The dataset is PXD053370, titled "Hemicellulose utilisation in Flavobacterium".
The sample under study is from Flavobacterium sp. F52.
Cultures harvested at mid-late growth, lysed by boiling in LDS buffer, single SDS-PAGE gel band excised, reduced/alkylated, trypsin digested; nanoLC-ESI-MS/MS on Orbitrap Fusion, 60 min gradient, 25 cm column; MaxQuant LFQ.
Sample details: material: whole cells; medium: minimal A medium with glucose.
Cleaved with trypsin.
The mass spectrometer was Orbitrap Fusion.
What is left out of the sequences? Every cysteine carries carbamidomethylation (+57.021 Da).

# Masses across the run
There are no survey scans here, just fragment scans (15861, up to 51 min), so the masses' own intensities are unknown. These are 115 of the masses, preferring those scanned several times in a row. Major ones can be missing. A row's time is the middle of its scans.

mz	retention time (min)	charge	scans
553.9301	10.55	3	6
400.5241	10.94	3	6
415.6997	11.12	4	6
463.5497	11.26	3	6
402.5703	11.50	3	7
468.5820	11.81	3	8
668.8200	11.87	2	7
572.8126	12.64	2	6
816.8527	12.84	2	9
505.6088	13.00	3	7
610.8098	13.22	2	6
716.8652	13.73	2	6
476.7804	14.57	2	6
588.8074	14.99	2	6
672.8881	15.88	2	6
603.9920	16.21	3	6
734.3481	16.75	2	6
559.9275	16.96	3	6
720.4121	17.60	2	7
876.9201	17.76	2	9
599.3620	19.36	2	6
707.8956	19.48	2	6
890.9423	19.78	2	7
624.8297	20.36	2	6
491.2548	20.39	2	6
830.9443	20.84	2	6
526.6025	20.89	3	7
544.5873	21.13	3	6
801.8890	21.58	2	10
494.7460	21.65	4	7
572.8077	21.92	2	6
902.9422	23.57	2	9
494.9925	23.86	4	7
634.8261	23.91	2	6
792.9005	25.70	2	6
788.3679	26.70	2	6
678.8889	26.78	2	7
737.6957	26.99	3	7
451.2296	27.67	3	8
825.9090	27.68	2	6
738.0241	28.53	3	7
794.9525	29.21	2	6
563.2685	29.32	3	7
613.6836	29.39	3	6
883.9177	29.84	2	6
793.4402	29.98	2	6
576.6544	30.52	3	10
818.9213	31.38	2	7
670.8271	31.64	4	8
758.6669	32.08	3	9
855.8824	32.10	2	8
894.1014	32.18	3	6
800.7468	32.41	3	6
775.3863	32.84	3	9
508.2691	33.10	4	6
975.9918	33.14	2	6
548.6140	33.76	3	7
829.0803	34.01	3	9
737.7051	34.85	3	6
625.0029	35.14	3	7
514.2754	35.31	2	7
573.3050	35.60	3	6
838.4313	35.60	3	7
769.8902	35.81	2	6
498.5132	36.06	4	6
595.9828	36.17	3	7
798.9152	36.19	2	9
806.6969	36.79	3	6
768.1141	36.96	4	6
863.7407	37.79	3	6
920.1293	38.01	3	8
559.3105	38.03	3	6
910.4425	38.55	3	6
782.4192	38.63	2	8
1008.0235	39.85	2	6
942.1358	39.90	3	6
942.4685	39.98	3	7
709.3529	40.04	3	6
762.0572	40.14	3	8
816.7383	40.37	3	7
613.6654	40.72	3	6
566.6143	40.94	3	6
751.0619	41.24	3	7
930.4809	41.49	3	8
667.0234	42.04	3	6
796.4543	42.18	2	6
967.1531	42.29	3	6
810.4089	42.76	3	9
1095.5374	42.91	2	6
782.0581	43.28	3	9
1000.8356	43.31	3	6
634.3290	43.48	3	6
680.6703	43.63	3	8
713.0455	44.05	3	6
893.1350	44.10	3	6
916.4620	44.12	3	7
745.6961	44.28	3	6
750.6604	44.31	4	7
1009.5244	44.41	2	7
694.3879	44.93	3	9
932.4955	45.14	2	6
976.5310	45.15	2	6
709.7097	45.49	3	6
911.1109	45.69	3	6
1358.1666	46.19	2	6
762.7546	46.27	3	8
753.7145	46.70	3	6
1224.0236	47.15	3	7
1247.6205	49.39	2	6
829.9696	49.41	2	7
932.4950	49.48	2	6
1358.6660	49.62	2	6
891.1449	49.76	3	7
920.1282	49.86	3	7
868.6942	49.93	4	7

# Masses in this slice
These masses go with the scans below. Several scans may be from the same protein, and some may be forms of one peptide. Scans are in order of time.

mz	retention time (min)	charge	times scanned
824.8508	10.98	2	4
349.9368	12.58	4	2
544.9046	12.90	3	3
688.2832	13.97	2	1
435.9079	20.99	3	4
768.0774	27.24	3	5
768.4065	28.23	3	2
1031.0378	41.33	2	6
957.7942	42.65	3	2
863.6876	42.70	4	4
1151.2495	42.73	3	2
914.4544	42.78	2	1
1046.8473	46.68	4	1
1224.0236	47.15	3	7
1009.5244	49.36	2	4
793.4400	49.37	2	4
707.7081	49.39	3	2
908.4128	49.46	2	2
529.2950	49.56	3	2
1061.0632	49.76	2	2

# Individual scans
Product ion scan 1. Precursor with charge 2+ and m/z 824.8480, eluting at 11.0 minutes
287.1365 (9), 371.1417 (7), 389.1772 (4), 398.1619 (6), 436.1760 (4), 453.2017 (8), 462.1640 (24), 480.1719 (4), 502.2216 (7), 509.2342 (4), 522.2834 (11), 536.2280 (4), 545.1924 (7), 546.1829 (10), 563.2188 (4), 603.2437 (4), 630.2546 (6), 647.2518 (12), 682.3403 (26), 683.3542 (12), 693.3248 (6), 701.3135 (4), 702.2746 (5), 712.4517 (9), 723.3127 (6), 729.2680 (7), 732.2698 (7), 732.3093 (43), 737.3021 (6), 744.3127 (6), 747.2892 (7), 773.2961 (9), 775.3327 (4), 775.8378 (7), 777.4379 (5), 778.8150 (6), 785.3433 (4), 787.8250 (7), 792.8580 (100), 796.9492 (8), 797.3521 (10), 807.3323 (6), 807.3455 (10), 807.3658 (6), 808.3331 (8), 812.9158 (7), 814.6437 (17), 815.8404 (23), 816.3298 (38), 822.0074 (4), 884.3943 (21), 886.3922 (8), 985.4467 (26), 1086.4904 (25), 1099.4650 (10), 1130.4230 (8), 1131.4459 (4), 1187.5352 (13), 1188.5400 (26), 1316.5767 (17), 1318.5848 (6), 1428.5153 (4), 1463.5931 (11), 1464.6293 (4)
Sequence: GQM(+15.99)ETTTSDYDKEK
Assignment confidence: almost certain
Next best: -
Protein: Chaperonin GroEL (groEL, A0A444W1C7, Flavobacterium anhuiense)
Interpreted peaks: 398.1619 is b4-CH4SO | 462.1640 is b4 | 536.2280 is int YDKE | 545.1924 is b5-H2O | 546.1829 is b5-NH3 | 563.2188 is b5 | 682.3403 is y5 | 723.3127 is y12-H2O++ | 732.3093 is y12++ | 747.2892 is b7-H2O | 787.8250 is y13-NH3++ | 797.3521 is y6 | 815.8404 is precursor-H2O++ | 816.3298 is precursor-NH3++ | 884.3943 is y7 | 985.4467 is y8 | 1086.4904 is y9 | 1130.4230 is b10 | 1187.5352 is y10 | 1316.5767 is y11 | 1463.5931 is y12

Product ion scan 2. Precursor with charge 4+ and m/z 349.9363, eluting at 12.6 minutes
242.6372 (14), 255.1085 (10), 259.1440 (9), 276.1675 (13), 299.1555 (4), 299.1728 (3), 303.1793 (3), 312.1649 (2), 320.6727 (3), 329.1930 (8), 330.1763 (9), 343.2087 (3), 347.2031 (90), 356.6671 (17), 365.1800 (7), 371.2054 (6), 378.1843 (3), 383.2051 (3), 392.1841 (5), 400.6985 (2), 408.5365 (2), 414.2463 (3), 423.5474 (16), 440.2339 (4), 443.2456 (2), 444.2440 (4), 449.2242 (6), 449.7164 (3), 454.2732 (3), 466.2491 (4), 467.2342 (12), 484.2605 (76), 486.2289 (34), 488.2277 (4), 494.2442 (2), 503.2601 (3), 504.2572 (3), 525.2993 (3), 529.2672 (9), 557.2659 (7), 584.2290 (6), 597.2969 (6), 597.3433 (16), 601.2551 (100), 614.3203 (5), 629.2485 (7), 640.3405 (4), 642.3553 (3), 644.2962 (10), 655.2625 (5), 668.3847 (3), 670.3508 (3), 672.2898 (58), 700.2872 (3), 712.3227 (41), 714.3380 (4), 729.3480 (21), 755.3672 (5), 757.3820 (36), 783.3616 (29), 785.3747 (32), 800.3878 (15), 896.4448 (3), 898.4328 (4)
Sequence: KDRVDDALHATR
Assignment confidence: almost certain
Next best: -
Protein: Chaperonin GroEL (groEL, A0A444W1C7, Flavobacterium anhuiense)
Interpreted peaks: 242.6372 is y4++ | 259.1440 is y2-NH3 | 276.1675 is y2 | 299.1555 is b5-NH3++ | 299.1728 is y5++ | 329.1930 is y3-H2O | 330.1763 is y3-NH3 | 347.2031 is y3 | 356.6671 is b6-NH3++ | 365.1800 is b6++ | 383.2051 is b3-NH3 | 392.1841 is b7-NH3++ | 400.6985 is b7++ | 423.5474 is y11+++ | 449.7164 is y8++ | 466.2491 is y4-H2O | 467.2342 is y4-NH3 | 484.2605 is y4 | 486.2289 is int DRVD | 597.2969 is b5-NH3 | 597.3433 is y5 | 614.3203 is b5 | 668.3847 is y6 | 712.3227 is b6-NH3 | 729.3480 is b6 | 783.3616 is b7-NH3 | 800.3878 is b7 | 896.4448 is b8-NH3 | 898.4328 is y8

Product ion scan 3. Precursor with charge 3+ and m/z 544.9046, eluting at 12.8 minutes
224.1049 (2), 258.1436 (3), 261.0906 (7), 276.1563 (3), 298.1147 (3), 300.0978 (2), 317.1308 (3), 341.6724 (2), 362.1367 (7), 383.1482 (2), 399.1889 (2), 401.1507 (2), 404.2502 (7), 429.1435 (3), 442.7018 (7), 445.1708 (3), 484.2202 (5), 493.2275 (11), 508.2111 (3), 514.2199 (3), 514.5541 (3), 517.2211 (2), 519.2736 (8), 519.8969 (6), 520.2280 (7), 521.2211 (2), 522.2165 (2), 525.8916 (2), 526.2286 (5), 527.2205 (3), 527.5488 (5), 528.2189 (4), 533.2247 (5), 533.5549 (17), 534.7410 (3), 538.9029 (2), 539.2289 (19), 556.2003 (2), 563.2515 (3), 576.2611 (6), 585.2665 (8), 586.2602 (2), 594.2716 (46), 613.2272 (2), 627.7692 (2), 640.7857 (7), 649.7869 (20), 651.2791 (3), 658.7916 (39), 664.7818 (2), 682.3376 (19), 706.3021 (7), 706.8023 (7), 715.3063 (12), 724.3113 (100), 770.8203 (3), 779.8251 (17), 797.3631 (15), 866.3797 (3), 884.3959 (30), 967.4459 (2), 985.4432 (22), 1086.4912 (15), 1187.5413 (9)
Against scan 1, the neutral mass is about 15.99 Da lighter. Shared peaks include that scan's y5, y6, y7, y8, y9 and y10. Moved by the same mass, divided by the ion's charge: that scan's y12++ to 724.3113.
Sequence: GQMETTTSDYDKEK
Assignment confidence: almost certain
Next best: -
Protein: Chaperonin GroEL (groEL, A0A444W1C7, Flavobacterium anhuiense)
Interpreted peaks: 258.1436 is y2-H2O | 261.0906 is int ME | 276.1563 is y2 | 300.0978 is b3-NH3 | 317.1308 is b3 | 341.6724 is y5++ | 362.1367 is int MET | 399.1889 is y6++ | 404.2502 is y3 | 429.1435 is b4-NH3 | 442.7018 is y7++ | 484.2202 is y8-H2O++ | 493.2275 is y8++ | 519.2736 is y4 | 522.2165 is int DYDK | 534.7410 is y9-H2O++ | 538.9029 is precursor-H2O+++ | 539.2289 is precursor-NH3+++ | 585.2665 is y10-H2O++ | 594.2716 is y10++ | 649.7869 is y11-H2O++ | 658.7916 is y11++ | 682.3376 is y5 | 715.3063 is y12-H2O++ | 724.3113 is y12++ | 779.8251 is y13-NH3++ | 797.3631 is y6 | 866.3797 is y7-H2O | 884.3959 is y7 | 967.4459 is y8-H2O | 985.4432 is y8 | 1086.4912 is y9 | 1187.5413 is y10

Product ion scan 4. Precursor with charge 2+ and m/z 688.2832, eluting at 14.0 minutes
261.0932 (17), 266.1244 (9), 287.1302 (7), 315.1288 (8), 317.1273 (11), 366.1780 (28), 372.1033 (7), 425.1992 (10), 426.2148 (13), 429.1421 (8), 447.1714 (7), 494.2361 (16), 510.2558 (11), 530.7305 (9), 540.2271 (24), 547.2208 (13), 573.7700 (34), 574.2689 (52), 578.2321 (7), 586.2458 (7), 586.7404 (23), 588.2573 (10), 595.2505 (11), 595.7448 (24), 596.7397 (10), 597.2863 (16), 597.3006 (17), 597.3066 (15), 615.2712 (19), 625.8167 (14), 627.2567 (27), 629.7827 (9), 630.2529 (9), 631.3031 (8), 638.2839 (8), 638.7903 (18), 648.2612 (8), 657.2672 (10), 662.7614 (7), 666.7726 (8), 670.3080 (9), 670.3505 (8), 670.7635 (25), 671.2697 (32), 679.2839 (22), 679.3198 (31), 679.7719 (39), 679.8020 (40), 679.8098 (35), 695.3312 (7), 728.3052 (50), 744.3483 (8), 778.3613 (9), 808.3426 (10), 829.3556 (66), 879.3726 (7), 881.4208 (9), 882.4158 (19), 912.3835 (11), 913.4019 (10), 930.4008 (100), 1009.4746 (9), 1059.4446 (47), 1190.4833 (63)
Against scan 3, the neutral mass is about 257.14 Da lighter. Shared peaks include that scan's b3. Shifted by that mass: scan 3's y5 to 425.1992 (y3 here), y6 to 540.2271 (y4 here), y7 to 627.2567 (y5 here), y8 to 728.3052 (y6 here), y9 to 829.3556 (y7 here).
Sequence: GQMETTTSDYDK
Assignment confidence: almost certain
Next best: -
Protein: Chaperonin GroEL (groEL, A0A444W1C7, Flavobacterium anhuiense)
Interpreted peaks: 317.1273 is b3 | 425.1992 is y3 | 429.1421 is b4-NH3 | 540.2271 is y4 | 547.2208 is b5 | 586.7404 is y10-H2O++ | 595.7448 is y10++ | 627.2567 is y5 | 630.2529 is b6-H2O | 648.2612 is b6 | 679.2839 is precursor-H2O++ | 679.7719 is precursor-NH3++ | 728.3052 is y6 | 829.3556 is y7 | 912.3835 is y8-H2O | 930.4008 is y8 | 1059.4446 is y9 | 1190.4833 is y10

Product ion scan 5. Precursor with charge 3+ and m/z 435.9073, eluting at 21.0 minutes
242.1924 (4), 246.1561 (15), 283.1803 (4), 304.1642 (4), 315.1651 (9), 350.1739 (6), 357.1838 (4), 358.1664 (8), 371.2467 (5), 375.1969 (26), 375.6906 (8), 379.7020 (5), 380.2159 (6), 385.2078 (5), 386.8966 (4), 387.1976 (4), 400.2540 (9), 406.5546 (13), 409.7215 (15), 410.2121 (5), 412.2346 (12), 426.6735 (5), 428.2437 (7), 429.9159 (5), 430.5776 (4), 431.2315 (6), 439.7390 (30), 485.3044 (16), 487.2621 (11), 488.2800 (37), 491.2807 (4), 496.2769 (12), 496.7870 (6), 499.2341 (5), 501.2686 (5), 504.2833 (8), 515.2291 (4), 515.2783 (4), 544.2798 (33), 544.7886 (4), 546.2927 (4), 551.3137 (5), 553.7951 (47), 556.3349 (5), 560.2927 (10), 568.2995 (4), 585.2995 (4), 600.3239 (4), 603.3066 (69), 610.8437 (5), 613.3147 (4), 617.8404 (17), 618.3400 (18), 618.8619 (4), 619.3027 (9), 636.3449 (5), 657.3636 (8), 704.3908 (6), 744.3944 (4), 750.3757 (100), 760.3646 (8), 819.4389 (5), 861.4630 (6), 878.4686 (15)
Sequence: AKDIKFDIEAR
Assignment confidence: almost certain
Next best: -
Protein: Chaperonin GroEL (groEL, A0A444W1C7, Flavobacterium anhuiense)
Interpreted peaks: 246.1561 is y2 | 315.1651 is b3 | 357.1838 is y3-H2O | 358.1664 is y3-NH3 | 375.1969 is y3 | 375.6906 is y6++ | 400.2540 is a4 | 409.7215 is b7++ | 428.2437 is b4 | 439.7390 is y7++ | 485.3044 is int KDIK | 488.2800 is y4 | 496.2769 is y8++ | 544.7886 is y9-H2O++ | 553.7951 is y9++ | 585.2995 is y5-H2O | 603.3066 is y5 | 617.8404 is y10++ | 618.3400 is y10++ isotope | 750.3757 is y6 | 878.4686 is y7

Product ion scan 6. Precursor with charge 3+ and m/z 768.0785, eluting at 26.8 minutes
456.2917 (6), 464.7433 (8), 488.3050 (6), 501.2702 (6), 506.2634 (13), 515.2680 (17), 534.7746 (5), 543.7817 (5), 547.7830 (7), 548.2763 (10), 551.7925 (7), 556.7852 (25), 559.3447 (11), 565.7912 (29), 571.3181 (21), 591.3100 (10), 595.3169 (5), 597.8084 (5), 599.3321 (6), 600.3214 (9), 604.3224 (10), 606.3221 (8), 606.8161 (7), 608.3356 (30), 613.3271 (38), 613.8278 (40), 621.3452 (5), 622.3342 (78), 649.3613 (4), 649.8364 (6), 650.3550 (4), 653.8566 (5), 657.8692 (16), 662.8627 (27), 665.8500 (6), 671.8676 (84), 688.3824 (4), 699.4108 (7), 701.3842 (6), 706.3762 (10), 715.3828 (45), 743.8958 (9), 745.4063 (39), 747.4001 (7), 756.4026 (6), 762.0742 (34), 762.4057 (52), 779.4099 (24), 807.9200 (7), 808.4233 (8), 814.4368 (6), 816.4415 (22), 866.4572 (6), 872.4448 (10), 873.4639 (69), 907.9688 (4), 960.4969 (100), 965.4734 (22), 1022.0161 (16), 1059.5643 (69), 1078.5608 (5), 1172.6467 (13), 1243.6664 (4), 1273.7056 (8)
Sequence: RVSIDKDNTTIVSGAGEADIIK
Assignment confidence: almost certain
Next best: -
Protein: Chaperonin GroEL (groEL, A0A444W1C7, Flavobacterium anhuiense)
Interpreted peaks: 456.2917 is b4 | 464.7433 is b8++ | 488.3050 is y4 | 506.2634 is b9-H2O++ | 515.2680 is b9++ | 556.7852 is b10-H2O++ | 559.3447 is y5 | 565.7912 is b10++ | 571.3181 is b5 | 613.3271 is b11-H2O++ | 613.8278 is b11-H2O++ isotope | 622.3342 is b11++ | 662.8627 is b12-H2O++ | 671.8676 is b12++ | 688.3824 is y6 | 699.4108 is b6 | 706.3762 is b13-H2O++ | 715.3828 is b13++ | 743.8958 is b14++ | 745.4063 is y7 | 762.0742 is precursor-H2O+++ | 762.4057 is precursor-NH3+++ | 779.4099 is b15++ | 807.9200 is b16++ | 808.4233 is b16++ isotope | 814.4368 is b7 | 816.4415 is y8 | 866.4572 is y17++ | 872.4448 is b17++ | 873.4639 is y9 | 907.9688 is b18++ | 960.4969 is y10 | 965.4734 is b19++ | 1022.0161 is b20++ | 1059.5643 is y11 | 1078.5608 is b21++ | 1172.6467 is y12 | 1243.6664 is b11 | 1273.7056 is y13

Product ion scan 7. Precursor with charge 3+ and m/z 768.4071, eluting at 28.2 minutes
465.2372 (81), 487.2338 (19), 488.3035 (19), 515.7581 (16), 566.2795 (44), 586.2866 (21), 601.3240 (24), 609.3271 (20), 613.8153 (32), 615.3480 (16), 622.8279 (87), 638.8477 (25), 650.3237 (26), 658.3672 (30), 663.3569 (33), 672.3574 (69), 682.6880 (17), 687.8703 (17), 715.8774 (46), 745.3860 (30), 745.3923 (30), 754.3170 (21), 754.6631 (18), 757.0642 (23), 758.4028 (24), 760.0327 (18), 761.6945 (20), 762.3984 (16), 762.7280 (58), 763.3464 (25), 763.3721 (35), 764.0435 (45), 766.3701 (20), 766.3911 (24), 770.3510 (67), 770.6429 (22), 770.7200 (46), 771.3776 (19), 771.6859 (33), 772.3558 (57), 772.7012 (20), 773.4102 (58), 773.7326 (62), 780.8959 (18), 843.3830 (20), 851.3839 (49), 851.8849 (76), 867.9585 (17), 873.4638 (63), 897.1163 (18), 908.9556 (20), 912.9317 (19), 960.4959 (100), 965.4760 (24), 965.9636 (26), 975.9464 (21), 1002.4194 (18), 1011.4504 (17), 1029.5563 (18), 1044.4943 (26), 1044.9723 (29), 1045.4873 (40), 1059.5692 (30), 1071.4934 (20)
Compared with scan 6, this peptide measures about 0.99 Da heavier. Recurring here: scan 6's y4, y9, y10 and y11. Shifted by that mass, divided by the ion's charge: that scan's b8++ to 465.2372, b9++ to 515.7581, b10++ to 566.2795, b11++ to 622.8279, b12++ to 672.3574.
Sequence: RVSIDKDN(+0.98)TTIVSGAGEADIIK
Assignment confidence: more likely than not
Next best: -
Protein: Chaperonin GroEL (groEL, A0A444W1C7, Flavobacterium anhuiense), if the peptide is right
Interpreted peaks: 465.2372 is b8++ | 488.3035 is y4 | 515.7581 is b9++ | 566.2795 is b10++ | 613.8153 is b11-H2O++ | 622.8279 is b11++ | 663.3569 is b12-H2O++ | 672.3574 is b12++ | 687.8703 is y14++ | 715.8774 is b13++ | 745.3923 is y15++ | 762.3984 is precursor-H2O+++ | 762.7280 is precursor-NH3+++ | 873.4638 is y9 | 960.4959 is y10 | 965.9636 is b19++ | 1059.5692 is y11

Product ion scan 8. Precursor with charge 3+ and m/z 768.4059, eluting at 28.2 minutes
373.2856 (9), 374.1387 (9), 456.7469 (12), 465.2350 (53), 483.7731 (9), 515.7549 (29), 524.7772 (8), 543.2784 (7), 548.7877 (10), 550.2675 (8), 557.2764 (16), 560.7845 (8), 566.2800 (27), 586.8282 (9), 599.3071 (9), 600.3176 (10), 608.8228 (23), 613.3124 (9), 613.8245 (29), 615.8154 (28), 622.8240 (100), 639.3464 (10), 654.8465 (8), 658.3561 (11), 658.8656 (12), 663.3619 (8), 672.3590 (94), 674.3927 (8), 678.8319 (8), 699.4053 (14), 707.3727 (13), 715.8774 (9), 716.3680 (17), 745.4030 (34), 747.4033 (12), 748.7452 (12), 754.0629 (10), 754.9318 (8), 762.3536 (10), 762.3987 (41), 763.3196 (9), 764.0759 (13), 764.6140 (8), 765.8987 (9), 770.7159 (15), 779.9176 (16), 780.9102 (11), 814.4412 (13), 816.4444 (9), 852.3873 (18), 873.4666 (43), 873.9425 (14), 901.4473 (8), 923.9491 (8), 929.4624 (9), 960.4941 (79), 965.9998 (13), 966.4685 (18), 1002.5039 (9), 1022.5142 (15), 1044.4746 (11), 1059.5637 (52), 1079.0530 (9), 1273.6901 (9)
Against scan 6, the neutral mass is about 0.98 Da heavier. Recurring here: that scan's b6, b7, y7, y8, y9, y10, y11 and y13. Shifted by that mass, divided by the ion's charge: that scan's b8++ to 465.2350, b9++ to 515.7549, b10++ to 566.2800, b11++ to 622.8240, b12++ to 672.3590.
Sequence: RVSIDKDN(+0.98)TTIVSGAGEADIIK
Assignment confidence: almost certain
Next best: -
Protein: Chaperonin GroEL (groEL, A0A444W1C7, Flavobacterium anhuiense)
Interpreted peaks: 373.2856 is y3 | 465.2350 is b8++ | 515.7549 is b9++ | 557.2764 is b10-H2O++ | 566.2800 is b10++ | 586.8282 is y12++ | 613.8245 is b11-H2O++ | 622.8240 is b11++ | 663.3619 is b12-H2O++ | 672.3590 is b12++ | 699.4053 is b6 | 707.3727 is b13-NH3++ | 715.8774 is b13++ | 716.3680 is y21+++ | 745.4030 is y7 | 762.3987 is precursor-H2O+++ | 779.9176 is b15++ | 814.4412 is b7 | 816.4444 is y8 | 873.4666 is y9 | 929.4624 is b8 | 960.4941 is y10 | 1022.5142 is b20++ | 1059.5637 is y11 | 1079.0530 is b21++ | 1273.6901 is y13

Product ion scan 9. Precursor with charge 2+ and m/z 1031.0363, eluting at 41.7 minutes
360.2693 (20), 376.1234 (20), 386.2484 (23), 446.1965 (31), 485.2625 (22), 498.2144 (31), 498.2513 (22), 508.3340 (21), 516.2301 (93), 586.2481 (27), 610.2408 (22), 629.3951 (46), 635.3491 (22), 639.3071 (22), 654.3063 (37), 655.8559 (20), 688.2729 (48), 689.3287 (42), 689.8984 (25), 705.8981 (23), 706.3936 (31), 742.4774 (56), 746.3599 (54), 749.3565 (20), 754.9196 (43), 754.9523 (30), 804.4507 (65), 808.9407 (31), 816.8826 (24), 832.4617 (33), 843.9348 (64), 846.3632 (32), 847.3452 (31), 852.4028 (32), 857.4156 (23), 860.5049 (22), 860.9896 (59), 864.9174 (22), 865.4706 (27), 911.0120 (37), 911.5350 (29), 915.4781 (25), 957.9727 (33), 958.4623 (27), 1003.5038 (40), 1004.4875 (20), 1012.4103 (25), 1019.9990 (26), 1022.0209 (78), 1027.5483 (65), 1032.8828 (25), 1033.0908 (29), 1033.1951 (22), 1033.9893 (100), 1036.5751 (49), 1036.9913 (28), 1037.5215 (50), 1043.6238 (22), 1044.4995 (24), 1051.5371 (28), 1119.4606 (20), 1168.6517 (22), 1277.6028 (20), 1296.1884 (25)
Sequence: TN(+0.98)DLAGDGTTTATVLAQAIVK
Assignment confidence: more likely than not
Next best: -
Protein: Chaperonin GroEL (groEL, A0A444W1C7, Flavobacterium anhuiense), if the peptide is right
Interpreted peaks: 498.2144 is b5-H2O | 516.2301 is b5 | 629.3951 is y6 | 688.2729 is b7 | 742.4774 is y7 | 808.9407 is y17++ | 1022.0209 is precursor-H2O++ | 1119.4606 is b12

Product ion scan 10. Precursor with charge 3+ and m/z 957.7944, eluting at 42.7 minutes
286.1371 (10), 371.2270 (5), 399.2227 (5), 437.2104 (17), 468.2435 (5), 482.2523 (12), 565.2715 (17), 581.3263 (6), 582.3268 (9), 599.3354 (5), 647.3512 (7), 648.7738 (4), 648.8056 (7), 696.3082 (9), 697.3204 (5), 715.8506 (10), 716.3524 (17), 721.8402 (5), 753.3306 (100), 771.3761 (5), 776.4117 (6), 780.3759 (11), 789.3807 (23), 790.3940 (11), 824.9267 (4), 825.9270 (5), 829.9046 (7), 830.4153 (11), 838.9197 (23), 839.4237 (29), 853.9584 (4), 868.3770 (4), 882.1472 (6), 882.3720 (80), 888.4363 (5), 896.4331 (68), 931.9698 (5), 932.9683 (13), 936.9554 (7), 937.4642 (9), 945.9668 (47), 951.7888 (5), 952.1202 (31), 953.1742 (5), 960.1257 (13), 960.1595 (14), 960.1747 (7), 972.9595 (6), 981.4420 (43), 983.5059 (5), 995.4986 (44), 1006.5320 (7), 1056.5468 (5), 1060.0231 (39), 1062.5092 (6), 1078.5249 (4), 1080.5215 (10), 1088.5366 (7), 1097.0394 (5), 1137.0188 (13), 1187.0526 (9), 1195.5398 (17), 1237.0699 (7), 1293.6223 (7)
Sequence: EGVITVEEAKGTDTFVDVVEGMQFDR
Assignment confidence: almost certain
Next best: -
Protein: Chaperonin GroEL (groEL, A0A444W1C7, Flavobacterium anhuiense)
Interpreted peaks: 286.1371 is b3 | 371.2270 is a4 | 399.2227 is b4 | 437.2104 is y3 | 482.2523 is b5-H2O | 565.2715 is y4 | 581.3263 is b6-H2O | 599.3354 is b6 | 696.3082 is y5 | 715.8506 is b14++ | 716.3524 is b14++ isotope | 753.3306 is y6 | 780.3759 is b15-H2O++ | 789.3807 is b15++ | 829.9046 is b16-H2O++ | 830.4153 is b16-NH3++ | 838.9197 is b16++ | 839.4237 is b8-H2O | 882.3720 is y7 | 896.4331 is b17++ | 936.9554 is b18-H2O++ | 937.4642 is b18-NH3++ | 945.9668 is b18++ | 951.7888 is precursor-H2O+++ | 952.1202 is precursor-NH3+++ | 981.4420 is y8 | 995.4986 is b19++ | 1056.5468 is b10 | 1060.0231 is b20++ | 1062.5092 is y9-H2O | 1080.5215 is y9 | 1088.5366 is b21++ | 1137.0188 is y20++ | 1195.5398 is y10 | 1237.0699 is y22++ | 1293.6223 is y23++

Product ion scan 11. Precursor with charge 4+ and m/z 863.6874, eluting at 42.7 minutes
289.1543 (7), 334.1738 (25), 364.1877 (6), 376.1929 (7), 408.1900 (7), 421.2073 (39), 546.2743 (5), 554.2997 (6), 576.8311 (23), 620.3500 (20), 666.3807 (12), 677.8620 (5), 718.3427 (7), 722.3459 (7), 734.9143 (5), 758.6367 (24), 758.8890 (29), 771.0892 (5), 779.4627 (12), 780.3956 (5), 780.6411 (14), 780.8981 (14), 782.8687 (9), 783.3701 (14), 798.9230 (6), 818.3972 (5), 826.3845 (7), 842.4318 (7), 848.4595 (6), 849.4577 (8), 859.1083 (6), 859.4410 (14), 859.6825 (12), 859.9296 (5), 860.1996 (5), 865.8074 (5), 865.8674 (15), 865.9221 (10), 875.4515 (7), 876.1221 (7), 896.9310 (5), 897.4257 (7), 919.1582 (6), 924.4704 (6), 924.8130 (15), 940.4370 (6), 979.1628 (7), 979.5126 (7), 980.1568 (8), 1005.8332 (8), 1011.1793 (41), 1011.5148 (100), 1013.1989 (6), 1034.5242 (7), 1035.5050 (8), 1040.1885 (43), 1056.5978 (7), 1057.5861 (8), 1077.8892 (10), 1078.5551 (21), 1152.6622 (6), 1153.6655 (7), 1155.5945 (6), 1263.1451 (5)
Sequence: GYLSPYFVTNPEKMEVELDSPYILLYDKK
Assignment confidence: almost certain
Next best: -
Protein: Chaperonin GroEL (groEL, A0A444W1C7, Flavobacterium anhuiense)
Interpreted peaks: 334.1738 is b3 | 364.1877 is int YLS | 408.1900 is int PYF | 421.2073 is b4 | 576.8311 is y9++ | 620.3500 is y10++ | 666.3807 is y5 | 677.8620 is y11++ | 722.3459 is int PYFVTN | 779.4627 is y6 | 780.3956 is y26++++ | 780.6411 is y26++++ isotope | 780.8981 is y26++++ 2nd isotope | 798.9230 is y13++ | 842.4318 is y21+++ | 848.4595 is y14++ | 875.4515 is y22+++ | 924.4704 is y23+++ | 924.8130 is y23+++ isotope | 1011.1793 is y25+++ | 1011.5148 is y25+++ isotope | 1040.1885 is y26+++ | 1077.8892 is y27+++ | 1152.6622 is y9 | 1153.6655 is y9 isotope | 1155.5945 is y19++ | 1263.1451 is y21++

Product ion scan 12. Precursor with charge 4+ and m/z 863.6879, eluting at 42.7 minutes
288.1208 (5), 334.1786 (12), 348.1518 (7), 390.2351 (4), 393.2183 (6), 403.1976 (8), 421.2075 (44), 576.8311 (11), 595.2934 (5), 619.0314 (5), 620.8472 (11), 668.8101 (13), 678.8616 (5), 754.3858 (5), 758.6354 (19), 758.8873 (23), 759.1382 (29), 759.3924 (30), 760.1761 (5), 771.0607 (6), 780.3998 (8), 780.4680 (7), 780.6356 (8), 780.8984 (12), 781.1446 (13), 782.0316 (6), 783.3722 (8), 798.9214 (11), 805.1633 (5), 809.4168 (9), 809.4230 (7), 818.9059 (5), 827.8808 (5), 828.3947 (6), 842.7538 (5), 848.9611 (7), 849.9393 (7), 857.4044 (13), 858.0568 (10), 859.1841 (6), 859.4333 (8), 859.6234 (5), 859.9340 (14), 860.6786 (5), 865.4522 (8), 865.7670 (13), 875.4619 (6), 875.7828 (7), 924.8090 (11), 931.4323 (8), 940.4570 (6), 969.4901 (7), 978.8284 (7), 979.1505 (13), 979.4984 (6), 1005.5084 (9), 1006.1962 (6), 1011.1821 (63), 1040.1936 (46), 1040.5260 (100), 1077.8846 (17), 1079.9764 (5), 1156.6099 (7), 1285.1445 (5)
The same precursor as scan 11 and at about the same time. Shared peaks include scan 11's b4, y9++, y13++, y22+++, y25+++, y26+++, y26++++ and y27+++.
Sequence: GYLSPYFVTNPEKMEVELDSPYILLYDKK
Assignment confidence: highly likely
Next best: -
Protein: Chaperonin GroEL (groEL, A0A444W1C7, Flavobacterium anhuiense)
Interpreted peaks: 334.1786 is b3 | 390.2351 is y3 | 403.1976 is b4-H2O | 421.2075 is b4 | 576.8311 is y9++ | 780.3998 is y26++++ | 798.9214 is y13++ | 828.3947 is b7 | 859.1841 is precursor-H2O++++ | 859.4333 is precursor-NH3++++ | 875.4619 is y22+++ | 969.4901 is y16-H2O++ | 978.8284 is y24+++ | 1011.1821 is y25+++ | 1040.1936 is y26+++ | 1040.5260 is b18-H2O++ | 1077.8846 is y27+++

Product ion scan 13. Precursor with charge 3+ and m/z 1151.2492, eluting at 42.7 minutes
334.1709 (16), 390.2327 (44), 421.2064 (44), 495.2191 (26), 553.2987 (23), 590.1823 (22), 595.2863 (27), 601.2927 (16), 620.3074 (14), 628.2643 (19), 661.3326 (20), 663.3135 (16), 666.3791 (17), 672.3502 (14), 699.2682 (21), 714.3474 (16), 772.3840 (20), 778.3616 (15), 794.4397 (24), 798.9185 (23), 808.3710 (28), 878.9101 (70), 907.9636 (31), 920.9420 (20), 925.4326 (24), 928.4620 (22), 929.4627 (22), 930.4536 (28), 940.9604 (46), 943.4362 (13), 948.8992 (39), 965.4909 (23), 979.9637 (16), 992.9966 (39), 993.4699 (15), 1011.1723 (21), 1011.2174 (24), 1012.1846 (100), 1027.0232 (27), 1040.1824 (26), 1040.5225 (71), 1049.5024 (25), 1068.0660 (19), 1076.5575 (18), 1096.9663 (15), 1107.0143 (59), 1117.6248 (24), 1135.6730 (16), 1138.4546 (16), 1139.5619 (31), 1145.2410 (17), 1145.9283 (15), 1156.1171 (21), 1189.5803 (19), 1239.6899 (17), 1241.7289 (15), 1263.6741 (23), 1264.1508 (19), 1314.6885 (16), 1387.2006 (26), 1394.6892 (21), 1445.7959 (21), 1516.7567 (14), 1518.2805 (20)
The same neutral mass as scan 12, in a different charge state and at about the same time. Recurring here: that scan's b3, b4, y3, y13++ and y26+++.
Sequence: GYLSPYFVTNPEKMEVELDSPYILLYDKK
Assignment confidence: highly likely
Next best: -
Protein: Chaperonin GroEL (groEL, A0A444W1C7, Flavobacterium anhuiense)
Interpreted peaks: 334.1709 is b3 | 390.2327 is y3 | 421.2064 is b4 | 495.2191 is int SPYF | 553.2987 is y4 | 663.3135 is b6-H2O | 666.3791 is y5 | 714.3474 is int PEKMEV | 798.9185 is y13++ | 878.9101 is b15++ | 928.4620 is b16++ | 1040.1824 is y26+++ | 1040.5225 is b18-H2O++ | 1049.5024 is b18++ | 1107.0143 is b19++ | 1145.2410 is precursor-H2O+++ | 1239.6899 is y10

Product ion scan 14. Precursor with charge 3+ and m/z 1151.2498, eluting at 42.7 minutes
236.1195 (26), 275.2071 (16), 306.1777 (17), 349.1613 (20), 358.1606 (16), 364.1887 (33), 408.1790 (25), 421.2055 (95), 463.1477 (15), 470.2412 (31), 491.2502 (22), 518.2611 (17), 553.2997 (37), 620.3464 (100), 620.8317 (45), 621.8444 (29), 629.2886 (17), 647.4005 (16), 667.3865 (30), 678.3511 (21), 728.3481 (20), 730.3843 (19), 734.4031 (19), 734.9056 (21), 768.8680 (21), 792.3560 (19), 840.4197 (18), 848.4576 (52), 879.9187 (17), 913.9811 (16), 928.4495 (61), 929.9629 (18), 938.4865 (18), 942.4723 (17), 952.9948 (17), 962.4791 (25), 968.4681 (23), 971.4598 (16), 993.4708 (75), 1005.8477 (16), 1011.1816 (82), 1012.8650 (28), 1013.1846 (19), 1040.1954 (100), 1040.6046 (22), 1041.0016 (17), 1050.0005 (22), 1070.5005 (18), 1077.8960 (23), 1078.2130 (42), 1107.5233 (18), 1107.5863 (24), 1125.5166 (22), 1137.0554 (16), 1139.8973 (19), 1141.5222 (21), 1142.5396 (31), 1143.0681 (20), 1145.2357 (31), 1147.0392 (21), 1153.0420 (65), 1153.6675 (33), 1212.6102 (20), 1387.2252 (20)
Same precursor as scan 13 and at about the same time. Recurring here: scan 13's b4, b16++ and y4.
Sequence: GYLSPYFVTNPEKMEVELDSPYILLYDKK
Assignment confidence: highly likely
Next best: -
Protein: Chaperonin GroEL (groEL, A0A444W1C7, Flavobacterium anhuiense)
Interpreted peaks: 275.2071 is y2 | 306.1777 is a3 | 358.1606 is int EVE | 421.2055 is b4 | 518.2611 is b5 | 553.2997 is y4 | 620.3464 is y10++ | 734.4031 is y12++ | 734.9056 is y12++ isotope | 848.4576 is y14++ | 928.4495 is b16++ | 1041.0016 is b18-NH3++ | 1125.5166 is b10-NH3 | 1141.5222 is b20-H2O++ | 1142.5396 is b10 | 1145.2357 is precursor-H2O+++ | 1212.6102 is y20++

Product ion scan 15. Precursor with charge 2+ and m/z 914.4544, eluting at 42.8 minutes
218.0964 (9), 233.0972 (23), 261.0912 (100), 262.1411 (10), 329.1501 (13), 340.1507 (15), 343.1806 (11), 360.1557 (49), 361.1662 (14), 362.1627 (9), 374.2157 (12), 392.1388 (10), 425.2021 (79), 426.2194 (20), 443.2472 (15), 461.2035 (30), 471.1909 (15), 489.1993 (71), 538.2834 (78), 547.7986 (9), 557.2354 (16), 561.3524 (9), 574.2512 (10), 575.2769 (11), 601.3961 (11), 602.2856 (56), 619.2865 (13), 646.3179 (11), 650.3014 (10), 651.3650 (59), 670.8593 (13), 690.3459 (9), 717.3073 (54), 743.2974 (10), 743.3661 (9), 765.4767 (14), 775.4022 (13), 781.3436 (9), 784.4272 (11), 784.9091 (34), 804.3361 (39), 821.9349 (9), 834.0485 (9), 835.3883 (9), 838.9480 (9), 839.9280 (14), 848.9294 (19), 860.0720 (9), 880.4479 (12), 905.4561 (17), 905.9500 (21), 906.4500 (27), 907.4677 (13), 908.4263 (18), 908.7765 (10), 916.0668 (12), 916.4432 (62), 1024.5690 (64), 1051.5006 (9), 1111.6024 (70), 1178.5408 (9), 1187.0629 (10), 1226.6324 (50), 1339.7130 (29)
Sequence: MEVELDSPYILLYDK
Assignment confidence: almost certain
Next best: -
Protein: Chaperonin GroEL (groEL, A0A444W1C7, Flavobacterium anhuiense)
Interpreted peaks: 233.0972 is a2 | 261.0912 is b2 | 262.1411 is y2 | 360.1557 is b3 | 425.2021 is y3 | 461.2035 is a4 | 471.1909 is b4-H2O | 489.1993 is b4 | 538.2834 is y4 | 547.7986 is y9-NH3++ | 602.2856 is b5 | 651.3650 is y5 | 717.3073 is b6 | 775.4022 is y13-H2O++ | 784.4272 is y13++ | 804.3361 is b7 | 839.9280 is y14-H2O++ | 848.9294 is y14++ | 905.4561 is precursor-H2O++ | 905.9500 is precursor-NH3++ | 906.4500 is precursor-NH3++ isotope | 1024.5690 is y8 | 1111.6024 is y9 | 1226.6324 is y10 | 1339.7130 is y11

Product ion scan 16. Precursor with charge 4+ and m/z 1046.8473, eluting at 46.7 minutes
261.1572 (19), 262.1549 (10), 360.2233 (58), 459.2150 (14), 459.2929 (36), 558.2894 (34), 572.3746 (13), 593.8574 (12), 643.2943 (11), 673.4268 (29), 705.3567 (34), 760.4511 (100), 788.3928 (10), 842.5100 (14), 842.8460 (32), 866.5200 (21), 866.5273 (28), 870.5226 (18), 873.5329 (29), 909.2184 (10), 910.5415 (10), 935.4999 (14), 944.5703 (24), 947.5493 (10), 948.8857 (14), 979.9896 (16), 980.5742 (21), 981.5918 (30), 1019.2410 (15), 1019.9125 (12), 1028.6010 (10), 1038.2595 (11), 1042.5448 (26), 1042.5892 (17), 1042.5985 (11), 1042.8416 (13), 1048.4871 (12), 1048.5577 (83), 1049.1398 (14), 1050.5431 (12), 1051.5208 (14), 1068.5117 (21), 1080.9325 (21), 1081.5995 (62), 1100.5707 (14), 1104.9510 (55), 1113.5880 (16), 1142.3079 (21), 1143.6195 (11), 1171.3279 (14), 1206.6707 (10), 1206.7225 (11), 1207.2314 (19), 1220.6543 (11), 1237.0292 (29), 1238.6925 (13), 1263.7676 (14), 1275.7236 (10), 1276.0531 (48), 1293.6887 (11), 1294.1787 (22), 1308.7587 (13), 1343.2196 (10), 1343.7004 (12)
Sequence: VSSLKELLPVLEPVAQSGKPLLIIAEDVDGEALSTLVVNK
Assignment confidence: highly likely
Next best: -
Protein: Chaperonin GroEL (groEL, A0A444W1C7, Flavobacterium anhuiense)
Interpreted peaks: 261.1572 is y2 | 360.2233 is y3 | 459.2929 is y4 | 572.3746 is y5 | 673.4268 is y6 | 760.4511 is y7 | 842.5100 is b24+++ | 842.8460 is b24+++ isotope | 870.5226 is b8 | 873.5329 is y8 | 909.2184 is b26+++ | 944.5703 is y9 | 947.5493 is b27+++ | 980.5742 is b28+++ | 1028.6010 is b20-NH3++ | 1042.5892 is precursor-NH3++++ | 1042.8416 is precursor-NH3++++ isotope | 1080.9325 is b31+++ | 1142.3079 is b33+++ | 1171.3279 is b34+++ | 1206.7225 is b23++ | 1207.2314 is b23++ isotope | 1275.7236 is b37+++ | 1308.7587 is b12

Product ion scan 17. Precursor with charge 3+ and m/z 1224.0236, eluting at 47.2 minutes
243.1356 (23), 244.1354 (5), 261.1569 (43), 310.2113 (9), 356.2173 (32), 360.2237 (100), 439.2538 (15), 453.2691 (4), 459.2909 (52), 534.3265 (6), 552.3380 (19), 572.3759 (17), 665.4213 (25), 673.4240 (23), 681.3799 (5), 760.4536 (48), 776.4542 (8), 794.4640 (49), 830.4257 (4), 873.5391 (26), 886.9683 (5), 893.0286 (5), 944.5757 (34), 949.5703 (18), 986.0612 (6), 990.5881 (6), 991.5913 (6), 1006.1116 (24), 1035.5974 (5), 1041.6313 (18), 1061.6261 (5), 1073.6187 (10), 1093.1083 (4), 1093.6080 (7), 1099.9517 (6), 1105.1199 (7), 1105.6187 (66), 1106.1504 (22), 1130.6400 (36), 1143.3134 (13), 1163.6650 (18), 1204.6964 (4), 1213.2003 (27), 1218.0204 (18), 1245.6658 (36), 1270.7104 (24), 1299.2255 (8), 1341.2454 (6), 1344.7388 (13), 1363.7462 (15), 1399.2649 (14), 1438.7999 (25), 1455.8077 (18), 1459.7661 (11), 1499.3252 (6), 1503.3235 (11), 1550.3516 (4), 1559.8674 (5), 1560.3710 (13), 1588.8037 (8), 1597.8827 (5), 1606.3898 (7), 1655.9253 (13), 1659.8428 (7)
Against scan 16, this peptide measures about 514.31 Da lighter. Recurring here: scan 16's y2, y3, y4, y5, y6, y7, y8 and y9. Moved by the same mass, divided by the ion's charge: scan 16's b8 to 356.2173 (b3 here), b12 to 794.4640 (b7 here), b23++ to 949.5703 (b18++ here).
Sequence: ELLPVLEPVAQSGKPLLIIAEDVDGEALSTLVVNK
Assignment confidence: almost certain
Next best: -
Protein: Chaperonin GroEL (groEL, A0A444W1C7, Flavobacterium anhuiense)
Interpreted peaks: 243.1356 is b2 | 261.1569 is y2 | 310.2113 is int LPV | 356.2173 is b3 | 360.2237 is y3 | 439.2538 is int PVLE | 453.2691 is b4 | 459.2909 is y4 | 534.3265 is b5-H2O | 552.3380 is b5 | 572.3759 is y5 | 665.4213 is b6 | 673.4240 is y6 | 760.4536 is y7 | 776.4542 is b7-H2O | 794.4640 is b7 | 830.4257 is y16++ | 873.5391 is y8 | 886.9683 is y17++ | 893.0286 is b17++ | 944.5757 is y9 | 949.5703 is b18++ | 990.5881 is b9 | 991.5913 is b9 isotope | 1006.1116 is b19++ | 1041.6313 is b20++ | 1061.6261 is b10 | 1073.6187 is y10 | 1105.1199 is y21++ | 1105.6187 is y32+++ | 1106.1504 is b21++ | 1130.6400 is y11 | 1143.3134 is y33+++ | 1163.6650 is b22++ | 1204.6964 is b23-NH3++ | 1213.2003 is b23++ | 1218.0204 is precursor-H2O+++ | 1245.6658 is y12 | 1270.7104 is b24++ | 1299.2255 is b25++ | 1344.7388 is y13 | 1363.7462 is b26++ | 1399.2649 is b27++ | 1438.7999 is y28++ | 1455.8077 is b28++ | 1459.7661 is y14 | 1499.3252 is b29++ | 1503.3235 is y29++ | 1559.8674 is y30++ | 1560.3710 is y30++ isotope | 1588.8037 is y15 | 1597.8827 is b31-NH3++ | 1606.3898 is b31++ | 1655.9253 is b32++ | 1659.8428 is y16

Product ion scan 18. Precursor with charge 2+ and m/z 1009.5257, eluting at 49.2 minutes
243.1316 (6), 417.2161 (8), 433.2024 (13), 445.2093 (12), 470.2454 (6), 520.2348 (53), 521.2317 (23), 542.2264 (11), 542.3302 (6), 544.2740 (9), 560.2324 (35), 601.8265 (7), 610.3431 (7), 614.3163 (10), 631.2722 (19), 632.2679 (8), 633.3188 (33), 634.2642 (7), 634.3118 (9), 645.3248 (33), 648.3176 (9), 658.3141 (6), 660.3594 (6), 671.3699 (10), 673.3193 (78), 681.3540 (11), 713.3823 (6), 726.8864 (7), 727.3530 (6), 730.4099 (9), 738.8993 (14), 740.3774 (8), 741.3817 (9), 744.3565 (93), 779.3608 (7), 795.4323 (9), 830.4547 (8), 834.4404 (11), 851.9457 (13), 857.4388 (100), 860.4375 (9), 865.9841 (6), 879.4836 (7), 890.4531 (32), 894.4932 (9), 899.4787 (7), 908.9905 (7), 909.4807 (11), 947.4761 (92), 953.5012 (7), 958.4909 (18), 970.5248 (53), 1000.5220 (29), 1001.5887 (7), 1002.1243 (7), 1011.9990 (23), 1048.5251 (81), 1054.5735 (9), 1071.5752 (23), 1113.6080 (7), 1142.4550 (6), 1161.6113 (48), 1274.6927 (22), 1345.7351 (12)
Sequence: AMLEDIAILTGGTVISEER
Assignment confidence: almost certain
Next best: -
Protein: Chaperonin GroEL (groEL, A0A444W1C7, Flavobacterium anhuiense)
Interpreted peaks: 243.1316 is int LE | 417.2161 is a4 | 433.2024 is y3 | 445.2093 is b4 | 520.2348 is y4 | 542.2264 is b5-H2O | 560.2324 is b5 | 633.3188 is y5 | 645.3248 is a6 | 673.3193 is b6 | 744.3565 is b7 | 851.9457 is y16++ | 857.4388 is b8 | 890.4531 is y8 | 899.4787 is y17-H2O++ | 947.4761 is y9 | 970.5248 is b9 | 1000.5220 is precursor-H2O++ | 1048.5251 is y10 | 1071.5752 is b10 | 1161.6113 is y11 | 1274.6927 is y12 | 1345.7351 is y13

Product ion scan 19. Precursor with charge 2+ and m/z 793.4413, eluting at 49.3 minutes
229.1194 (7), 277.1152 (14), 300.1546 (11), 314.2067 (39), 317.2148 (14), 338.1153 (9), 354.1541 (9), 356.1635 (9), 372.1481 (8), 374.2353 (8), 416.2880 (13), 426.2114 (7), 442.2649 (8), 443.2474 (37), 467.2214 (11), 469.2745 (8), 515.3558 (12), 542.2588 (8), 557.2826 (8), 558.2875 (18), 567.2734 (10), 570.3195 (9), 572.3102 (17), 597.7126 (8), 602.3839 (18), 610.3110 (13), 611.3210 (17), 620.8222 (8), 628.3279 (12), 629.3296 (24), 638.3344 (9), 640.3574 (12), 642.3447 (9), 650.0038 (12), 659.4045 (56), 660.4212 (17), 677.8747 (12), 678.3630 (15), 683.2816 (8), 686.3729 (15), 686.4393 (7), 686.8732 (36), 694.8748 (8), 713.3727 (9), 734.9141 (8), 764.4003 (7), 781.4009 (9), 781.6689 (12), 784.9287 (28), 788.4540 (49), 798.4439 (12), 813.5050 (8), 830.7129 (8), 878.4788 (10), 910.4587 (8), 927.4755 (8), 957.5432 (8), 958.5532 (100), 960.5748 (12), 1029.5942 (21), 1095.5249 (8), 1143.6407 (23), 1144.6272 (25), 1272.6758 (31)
Sequence: TIVENAGLEGSVVVAK
Assignment confidence: almost certain
Next best: -
Protein: Chaperonin GroEL (groEL, A0A444W1C7, Flavobacterium anhuiense)
Interpreted peaks: 229.1194 is int VE | 300.1546 is int GLE | 314.2067 is b3 | 317.2148 is y3 | 372.1481 is int ENAG | 416.2880 is y4 | 442.2649 is y9-H2O++ | 443.2474 is b4 | 515.3558 is y5 | 557.2826 is b5 | 602.3839 is y6 | 610.3110 is b6-H2O | 628.3279 is b6 | 659.4045 is y7 | 677.8747 is y14-NH3++ | 686.3729 is y14++ | 781.4009 is b8-NH3 | 784.9287 is precursor-NH3++ | 788.4540 is y8 | 798.4439 is b8 | 910.4587 is b9-NH3 | 927.4755 is b9 | 958.5532 is y10 | 1029.5942 is y11 | 1143.6407 is y12 | 1272.6758 is y13

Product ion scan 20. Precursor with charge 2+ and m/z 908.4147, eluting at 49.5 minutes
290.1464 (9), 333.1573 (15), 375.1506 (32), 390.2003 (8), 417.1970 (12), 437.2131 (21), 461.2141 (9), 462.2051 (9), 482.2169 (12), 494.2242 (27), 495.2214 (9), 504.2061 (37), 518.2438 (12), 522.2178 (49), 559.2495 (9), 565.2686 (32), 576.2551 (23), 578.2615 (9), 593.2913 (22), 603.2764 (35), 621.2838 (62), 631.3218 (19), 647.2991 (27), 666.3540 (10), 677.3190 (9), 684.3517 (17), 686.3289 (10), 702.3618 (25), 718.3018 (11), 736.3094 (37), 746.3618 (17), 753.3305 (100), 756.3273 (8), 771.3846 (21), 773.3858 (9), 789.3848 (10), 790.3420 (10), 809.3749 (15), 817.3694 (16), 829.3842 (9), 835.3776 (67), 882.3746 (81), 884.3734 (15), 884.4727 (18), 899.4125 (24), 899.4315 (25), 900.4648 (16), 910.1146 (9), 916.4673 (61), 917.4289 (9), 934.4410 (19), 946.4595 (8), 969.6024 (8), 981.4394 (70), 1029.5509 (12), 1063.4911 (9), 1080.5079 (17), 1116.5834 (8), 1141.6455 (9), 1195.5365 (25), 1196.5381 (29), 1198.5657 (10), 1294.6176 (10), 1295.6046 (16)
Compared with scan 10, this peptide measures about 1055.55 Da lighter. Shared peaks include that scan's y3, y4, y6, y7, y8, y9 and y10.
Sequence: GTDTFVDVVEGMQFDR
Assignment confidence: almost certain
Next best: -
Protein: Chaperonin GroEL (groEL, A0A444W1C7, Flavobacterium anhuiense)
Interpreted peaks: 290.1464 is y2 | 375.1506 is b4 | 437.2131 is y3 | 482.2169 is y8-H2O++ | 494.2242 is a5 | 504.2061 is b5-H2O | 522.2178 is b5 | 565.2686 is y4 | 593.2913 is a6 | 603.2764 is b6-H2O | 621.2838 is b6 | 718.3018 is b7-H2O | 736.3094 is b7 | 753.3305 is y6 | 817.3694 is b8-H2O | 829.3842 is y14++ | 835.3776 is b8 | 882.3746 is y7 | 899.4125 is precursor-H2O++ | 934.4410 is b9 | 981.4394 is y8 | 1063.4911 is b10 | 1080.5079 is y9 | 1195.5365 is y10 | 1196.5381 is y10 isotope | 1294.6176 is y11

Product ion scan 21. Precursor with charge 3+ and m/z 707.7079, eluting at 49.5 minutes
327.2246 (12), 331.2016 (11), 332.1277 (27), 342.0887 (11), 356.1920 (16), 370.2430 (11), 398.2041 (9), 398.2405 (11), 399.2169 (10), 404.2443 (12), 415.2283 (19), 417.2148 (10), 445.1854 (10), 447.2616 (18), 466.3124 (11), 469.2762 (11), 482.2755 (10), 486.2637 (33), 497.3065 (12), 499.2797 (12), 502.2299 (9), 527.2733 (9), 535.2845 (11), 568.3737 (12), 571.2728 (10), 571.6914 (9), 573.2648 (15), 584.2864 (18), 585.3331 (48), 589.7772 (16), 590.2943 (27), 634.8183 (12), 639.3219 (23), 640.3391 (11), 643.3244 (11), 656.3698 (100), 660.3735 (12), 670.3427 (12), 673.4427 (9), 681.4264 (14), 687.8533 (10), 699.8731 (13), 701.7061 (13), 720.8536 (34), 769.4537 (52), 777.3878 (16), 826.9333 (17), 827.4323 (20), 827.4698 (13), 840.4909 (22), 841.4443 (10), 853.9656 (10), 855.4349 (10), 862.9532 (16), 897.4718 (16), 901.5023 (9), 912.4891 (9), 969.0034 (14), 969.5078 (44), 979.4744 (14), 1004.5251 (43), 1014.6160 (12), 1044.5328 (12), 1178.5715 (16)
Sequence: LAGGVAVLYVGAASEVEMKEK
Assignment confidence: almost certain
Next best: -
Protein: Chaperonin GroEL (groEL, A0A444W1C7, Flavobacterium anhuiense)
Interpreted peaks: 370.2430 is a5 | 398.2405 is b5 | 404.2443 is y3 | 447.2616 is int AVLY | 469.2762 is b6 | 535.2845 is y4 | 639.3219 is y12++ | 681.4264 is b8 | 701.7061 is precursor-H2O+++ | 720.8536 is y13++ | 777.3878 is y14++ | 826.9333 is y15++ | 827.4323 is y15++ isotope | 969.0034 is y19++ | 979.4744 is y8 | 1004.5251 is y20++ | 1178.5715 is y11

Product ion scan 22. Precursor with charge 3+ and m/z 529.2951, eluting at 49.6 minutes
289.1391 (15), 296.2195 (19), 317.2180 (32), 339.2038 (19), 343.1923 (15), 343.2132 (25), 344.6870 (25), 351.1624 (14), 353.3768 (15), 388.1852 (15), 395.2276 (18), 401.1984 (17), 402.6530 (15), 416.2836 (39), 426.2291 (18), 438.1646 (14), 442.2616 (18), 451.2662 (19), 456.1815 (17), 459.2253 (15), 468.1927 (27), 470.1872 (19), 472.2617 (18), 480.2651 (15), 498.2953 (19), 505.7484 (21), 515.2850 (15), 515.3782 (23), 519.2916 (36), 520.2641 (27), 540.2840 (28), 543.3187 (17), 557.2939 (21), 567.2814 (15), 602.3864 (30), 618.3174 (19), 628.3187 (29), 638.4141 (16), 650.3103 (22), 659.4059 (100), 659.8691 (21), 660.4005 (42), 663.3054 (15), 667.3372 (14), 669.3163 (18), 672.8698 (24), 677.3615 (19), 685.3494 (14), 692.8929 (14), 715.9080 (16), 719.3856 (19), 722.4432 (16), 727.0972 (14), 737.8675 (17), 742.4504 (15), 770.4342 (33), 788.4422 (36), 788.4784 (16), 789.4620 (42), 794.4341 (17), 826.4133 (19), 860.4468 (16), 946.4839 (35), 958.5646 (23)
The same neutral mass as scan 19, at another charge and at about the same time. Recurring here: scan 19's b5, b6, y3, y4, y6, y7, y8 and y10.
Sequence: TIVENAGLEGSVVVAK
Assignment confidence: almost certain
Next best: -
Protein: Chaperonin GroEL (groEL, A0A444W1C7, Flavobacterium anhuiense)
Interpreted peaks: 317.2180 is y3 | 416.2836 is y4 | 442.2616 is y9-H2O++ | 451.2662 is y9++ | 557.2939 is b5 | 602.3864 is y6 | 628.3187 is b6 | 659.4059 is y7 | 667.3372 is b7-H2O | 677.3615 is y14-H2O++ | 685.3494 is b7 | 770.4342 is y8-H2O | 788.4422 is y8 | 958.5646 is y10

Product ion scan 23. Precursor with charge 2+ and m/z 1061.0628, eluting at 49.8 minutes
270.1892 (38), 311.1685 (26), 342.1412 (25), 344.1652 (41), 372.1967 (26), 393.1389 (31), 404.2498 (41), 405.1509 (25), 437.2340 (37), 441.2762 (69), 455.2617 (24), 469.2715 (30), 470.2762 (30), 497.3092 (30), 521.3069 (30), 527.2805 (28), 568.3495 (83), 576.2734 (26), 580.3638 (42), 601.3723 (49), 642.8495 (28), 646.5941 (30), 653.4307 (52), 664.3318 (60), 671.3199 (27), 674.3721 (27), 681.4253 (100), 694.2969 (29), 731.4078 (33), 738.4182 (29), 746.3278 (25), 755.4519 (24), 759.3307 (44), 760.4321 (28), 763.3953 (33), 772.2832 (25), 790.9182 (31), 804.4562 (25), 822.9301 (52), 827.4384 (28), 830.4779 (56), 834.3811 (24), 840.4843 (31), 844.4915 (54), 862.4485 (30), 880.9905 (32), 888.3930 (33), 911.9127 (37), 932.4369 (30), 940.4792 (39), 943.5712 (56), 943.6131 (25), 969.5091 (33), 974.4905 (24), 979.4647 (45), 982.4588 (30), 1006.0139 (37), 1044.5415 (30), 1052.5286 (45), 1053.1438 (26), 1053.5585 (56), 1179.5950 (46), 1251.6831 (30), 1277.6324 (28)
The same neutral mass as scan 21, in a different charge state and at about the same time. Shared peaks include scan 21's b6, b8, y3 and y8.
Sequence: LAGGVAVLYVGAASEVEMKEK
Assignment confidence: almost certain
Next best: -
Protein: Chaperonin GroEL (groEL, A0A444W1C7, Flavobacterium anhuiense)
Interpreted peaks: 404.2498 is y3 | 469.2715 is b6 | 568.3495 is b7 | 653.4307 is a8 | 664.3318 is y5 | 681.4253 is b8 | 763.3953 is y6 | 844.4915 is b9 | 862.4485 is y16++ | 940.4792 is y18++ | 943.5712 is b10 | 979.4647 is y8 | 1277.6324 is y12

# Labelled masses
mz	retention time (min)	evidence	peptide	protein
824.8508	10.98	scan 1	GQM(+15.99)ETTTSDYDKEK	groEL
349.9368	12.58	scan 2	KDRVDDALHATR	groEL
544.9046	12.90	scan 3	GQMETTTSDYDKEK	groEL
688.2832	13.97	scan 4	GQMETTTSDYDK	groEL
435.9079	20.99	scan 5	AKDIKFDIEAR	groEL
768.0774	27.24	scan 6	RVSIDKDNTTIVSGAGEADIIK	groEL
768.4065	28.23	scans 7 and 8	RVSIDKDN(+0.98)TTIVSGAGEADIIK	groEL
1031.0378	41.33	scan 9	TN(+0.98)DLAGDGTTTATVLAQAIVK (uncertain)	groEL, if the peptide is right
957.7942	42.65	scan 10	EGVITVEEAKGTDTFVDVVEGMQFDR	groEL
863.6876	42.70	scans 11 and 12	GYLSPYFVTNPEKMEVELDSPYILLYDKK	groEL
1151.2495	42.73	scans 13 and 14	GYLSPYFVTNPEKMEVELDSPYILLYDKK	groEL
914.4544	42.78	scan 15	MEVELDSPYILLYDK	groEL
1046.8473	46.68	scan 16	VSSLKELLPVLEPVAQSGKPLLIIAEDVDGEALSTLVVNK	groEL
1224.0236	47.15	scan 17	ELLPVLEPVAQSGKPLLIIAEDVDGEALSTLVVNK	groEL
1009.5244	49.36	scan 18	AMLEDIAILTGGTVISEER	groEL
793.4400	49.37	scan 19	TIVENAGLEGSVVVAK	groEL
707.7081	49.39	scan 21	LAGGVAVLYVGAASEVEMKEK	groEL
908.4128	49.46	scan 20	GTDTFVDVVEGMQFDR	groEL
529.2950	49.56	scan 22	TIVENAGLEGSVVVAK	groEL
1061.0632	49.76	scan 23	LAGGVAVLYVGAASEVEMKEK	groEL

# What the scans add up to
- Scans 1, 2, 3, 4, 5, 6, 8, 10, 11, 12, 13, 14, 15, 16, 17, 18, 19, 20, 21, 22 and 23: 14 peptides of Chaperonin GroEL (groEL, A0A444W1C7, Flavobacterium anhuiense). These scans cover residues 2-12, 172-266, 287-305, 322-343, 351-364, 372-404 and 453-468 of its 543 residues. Scans 7 and 9 may belong here too.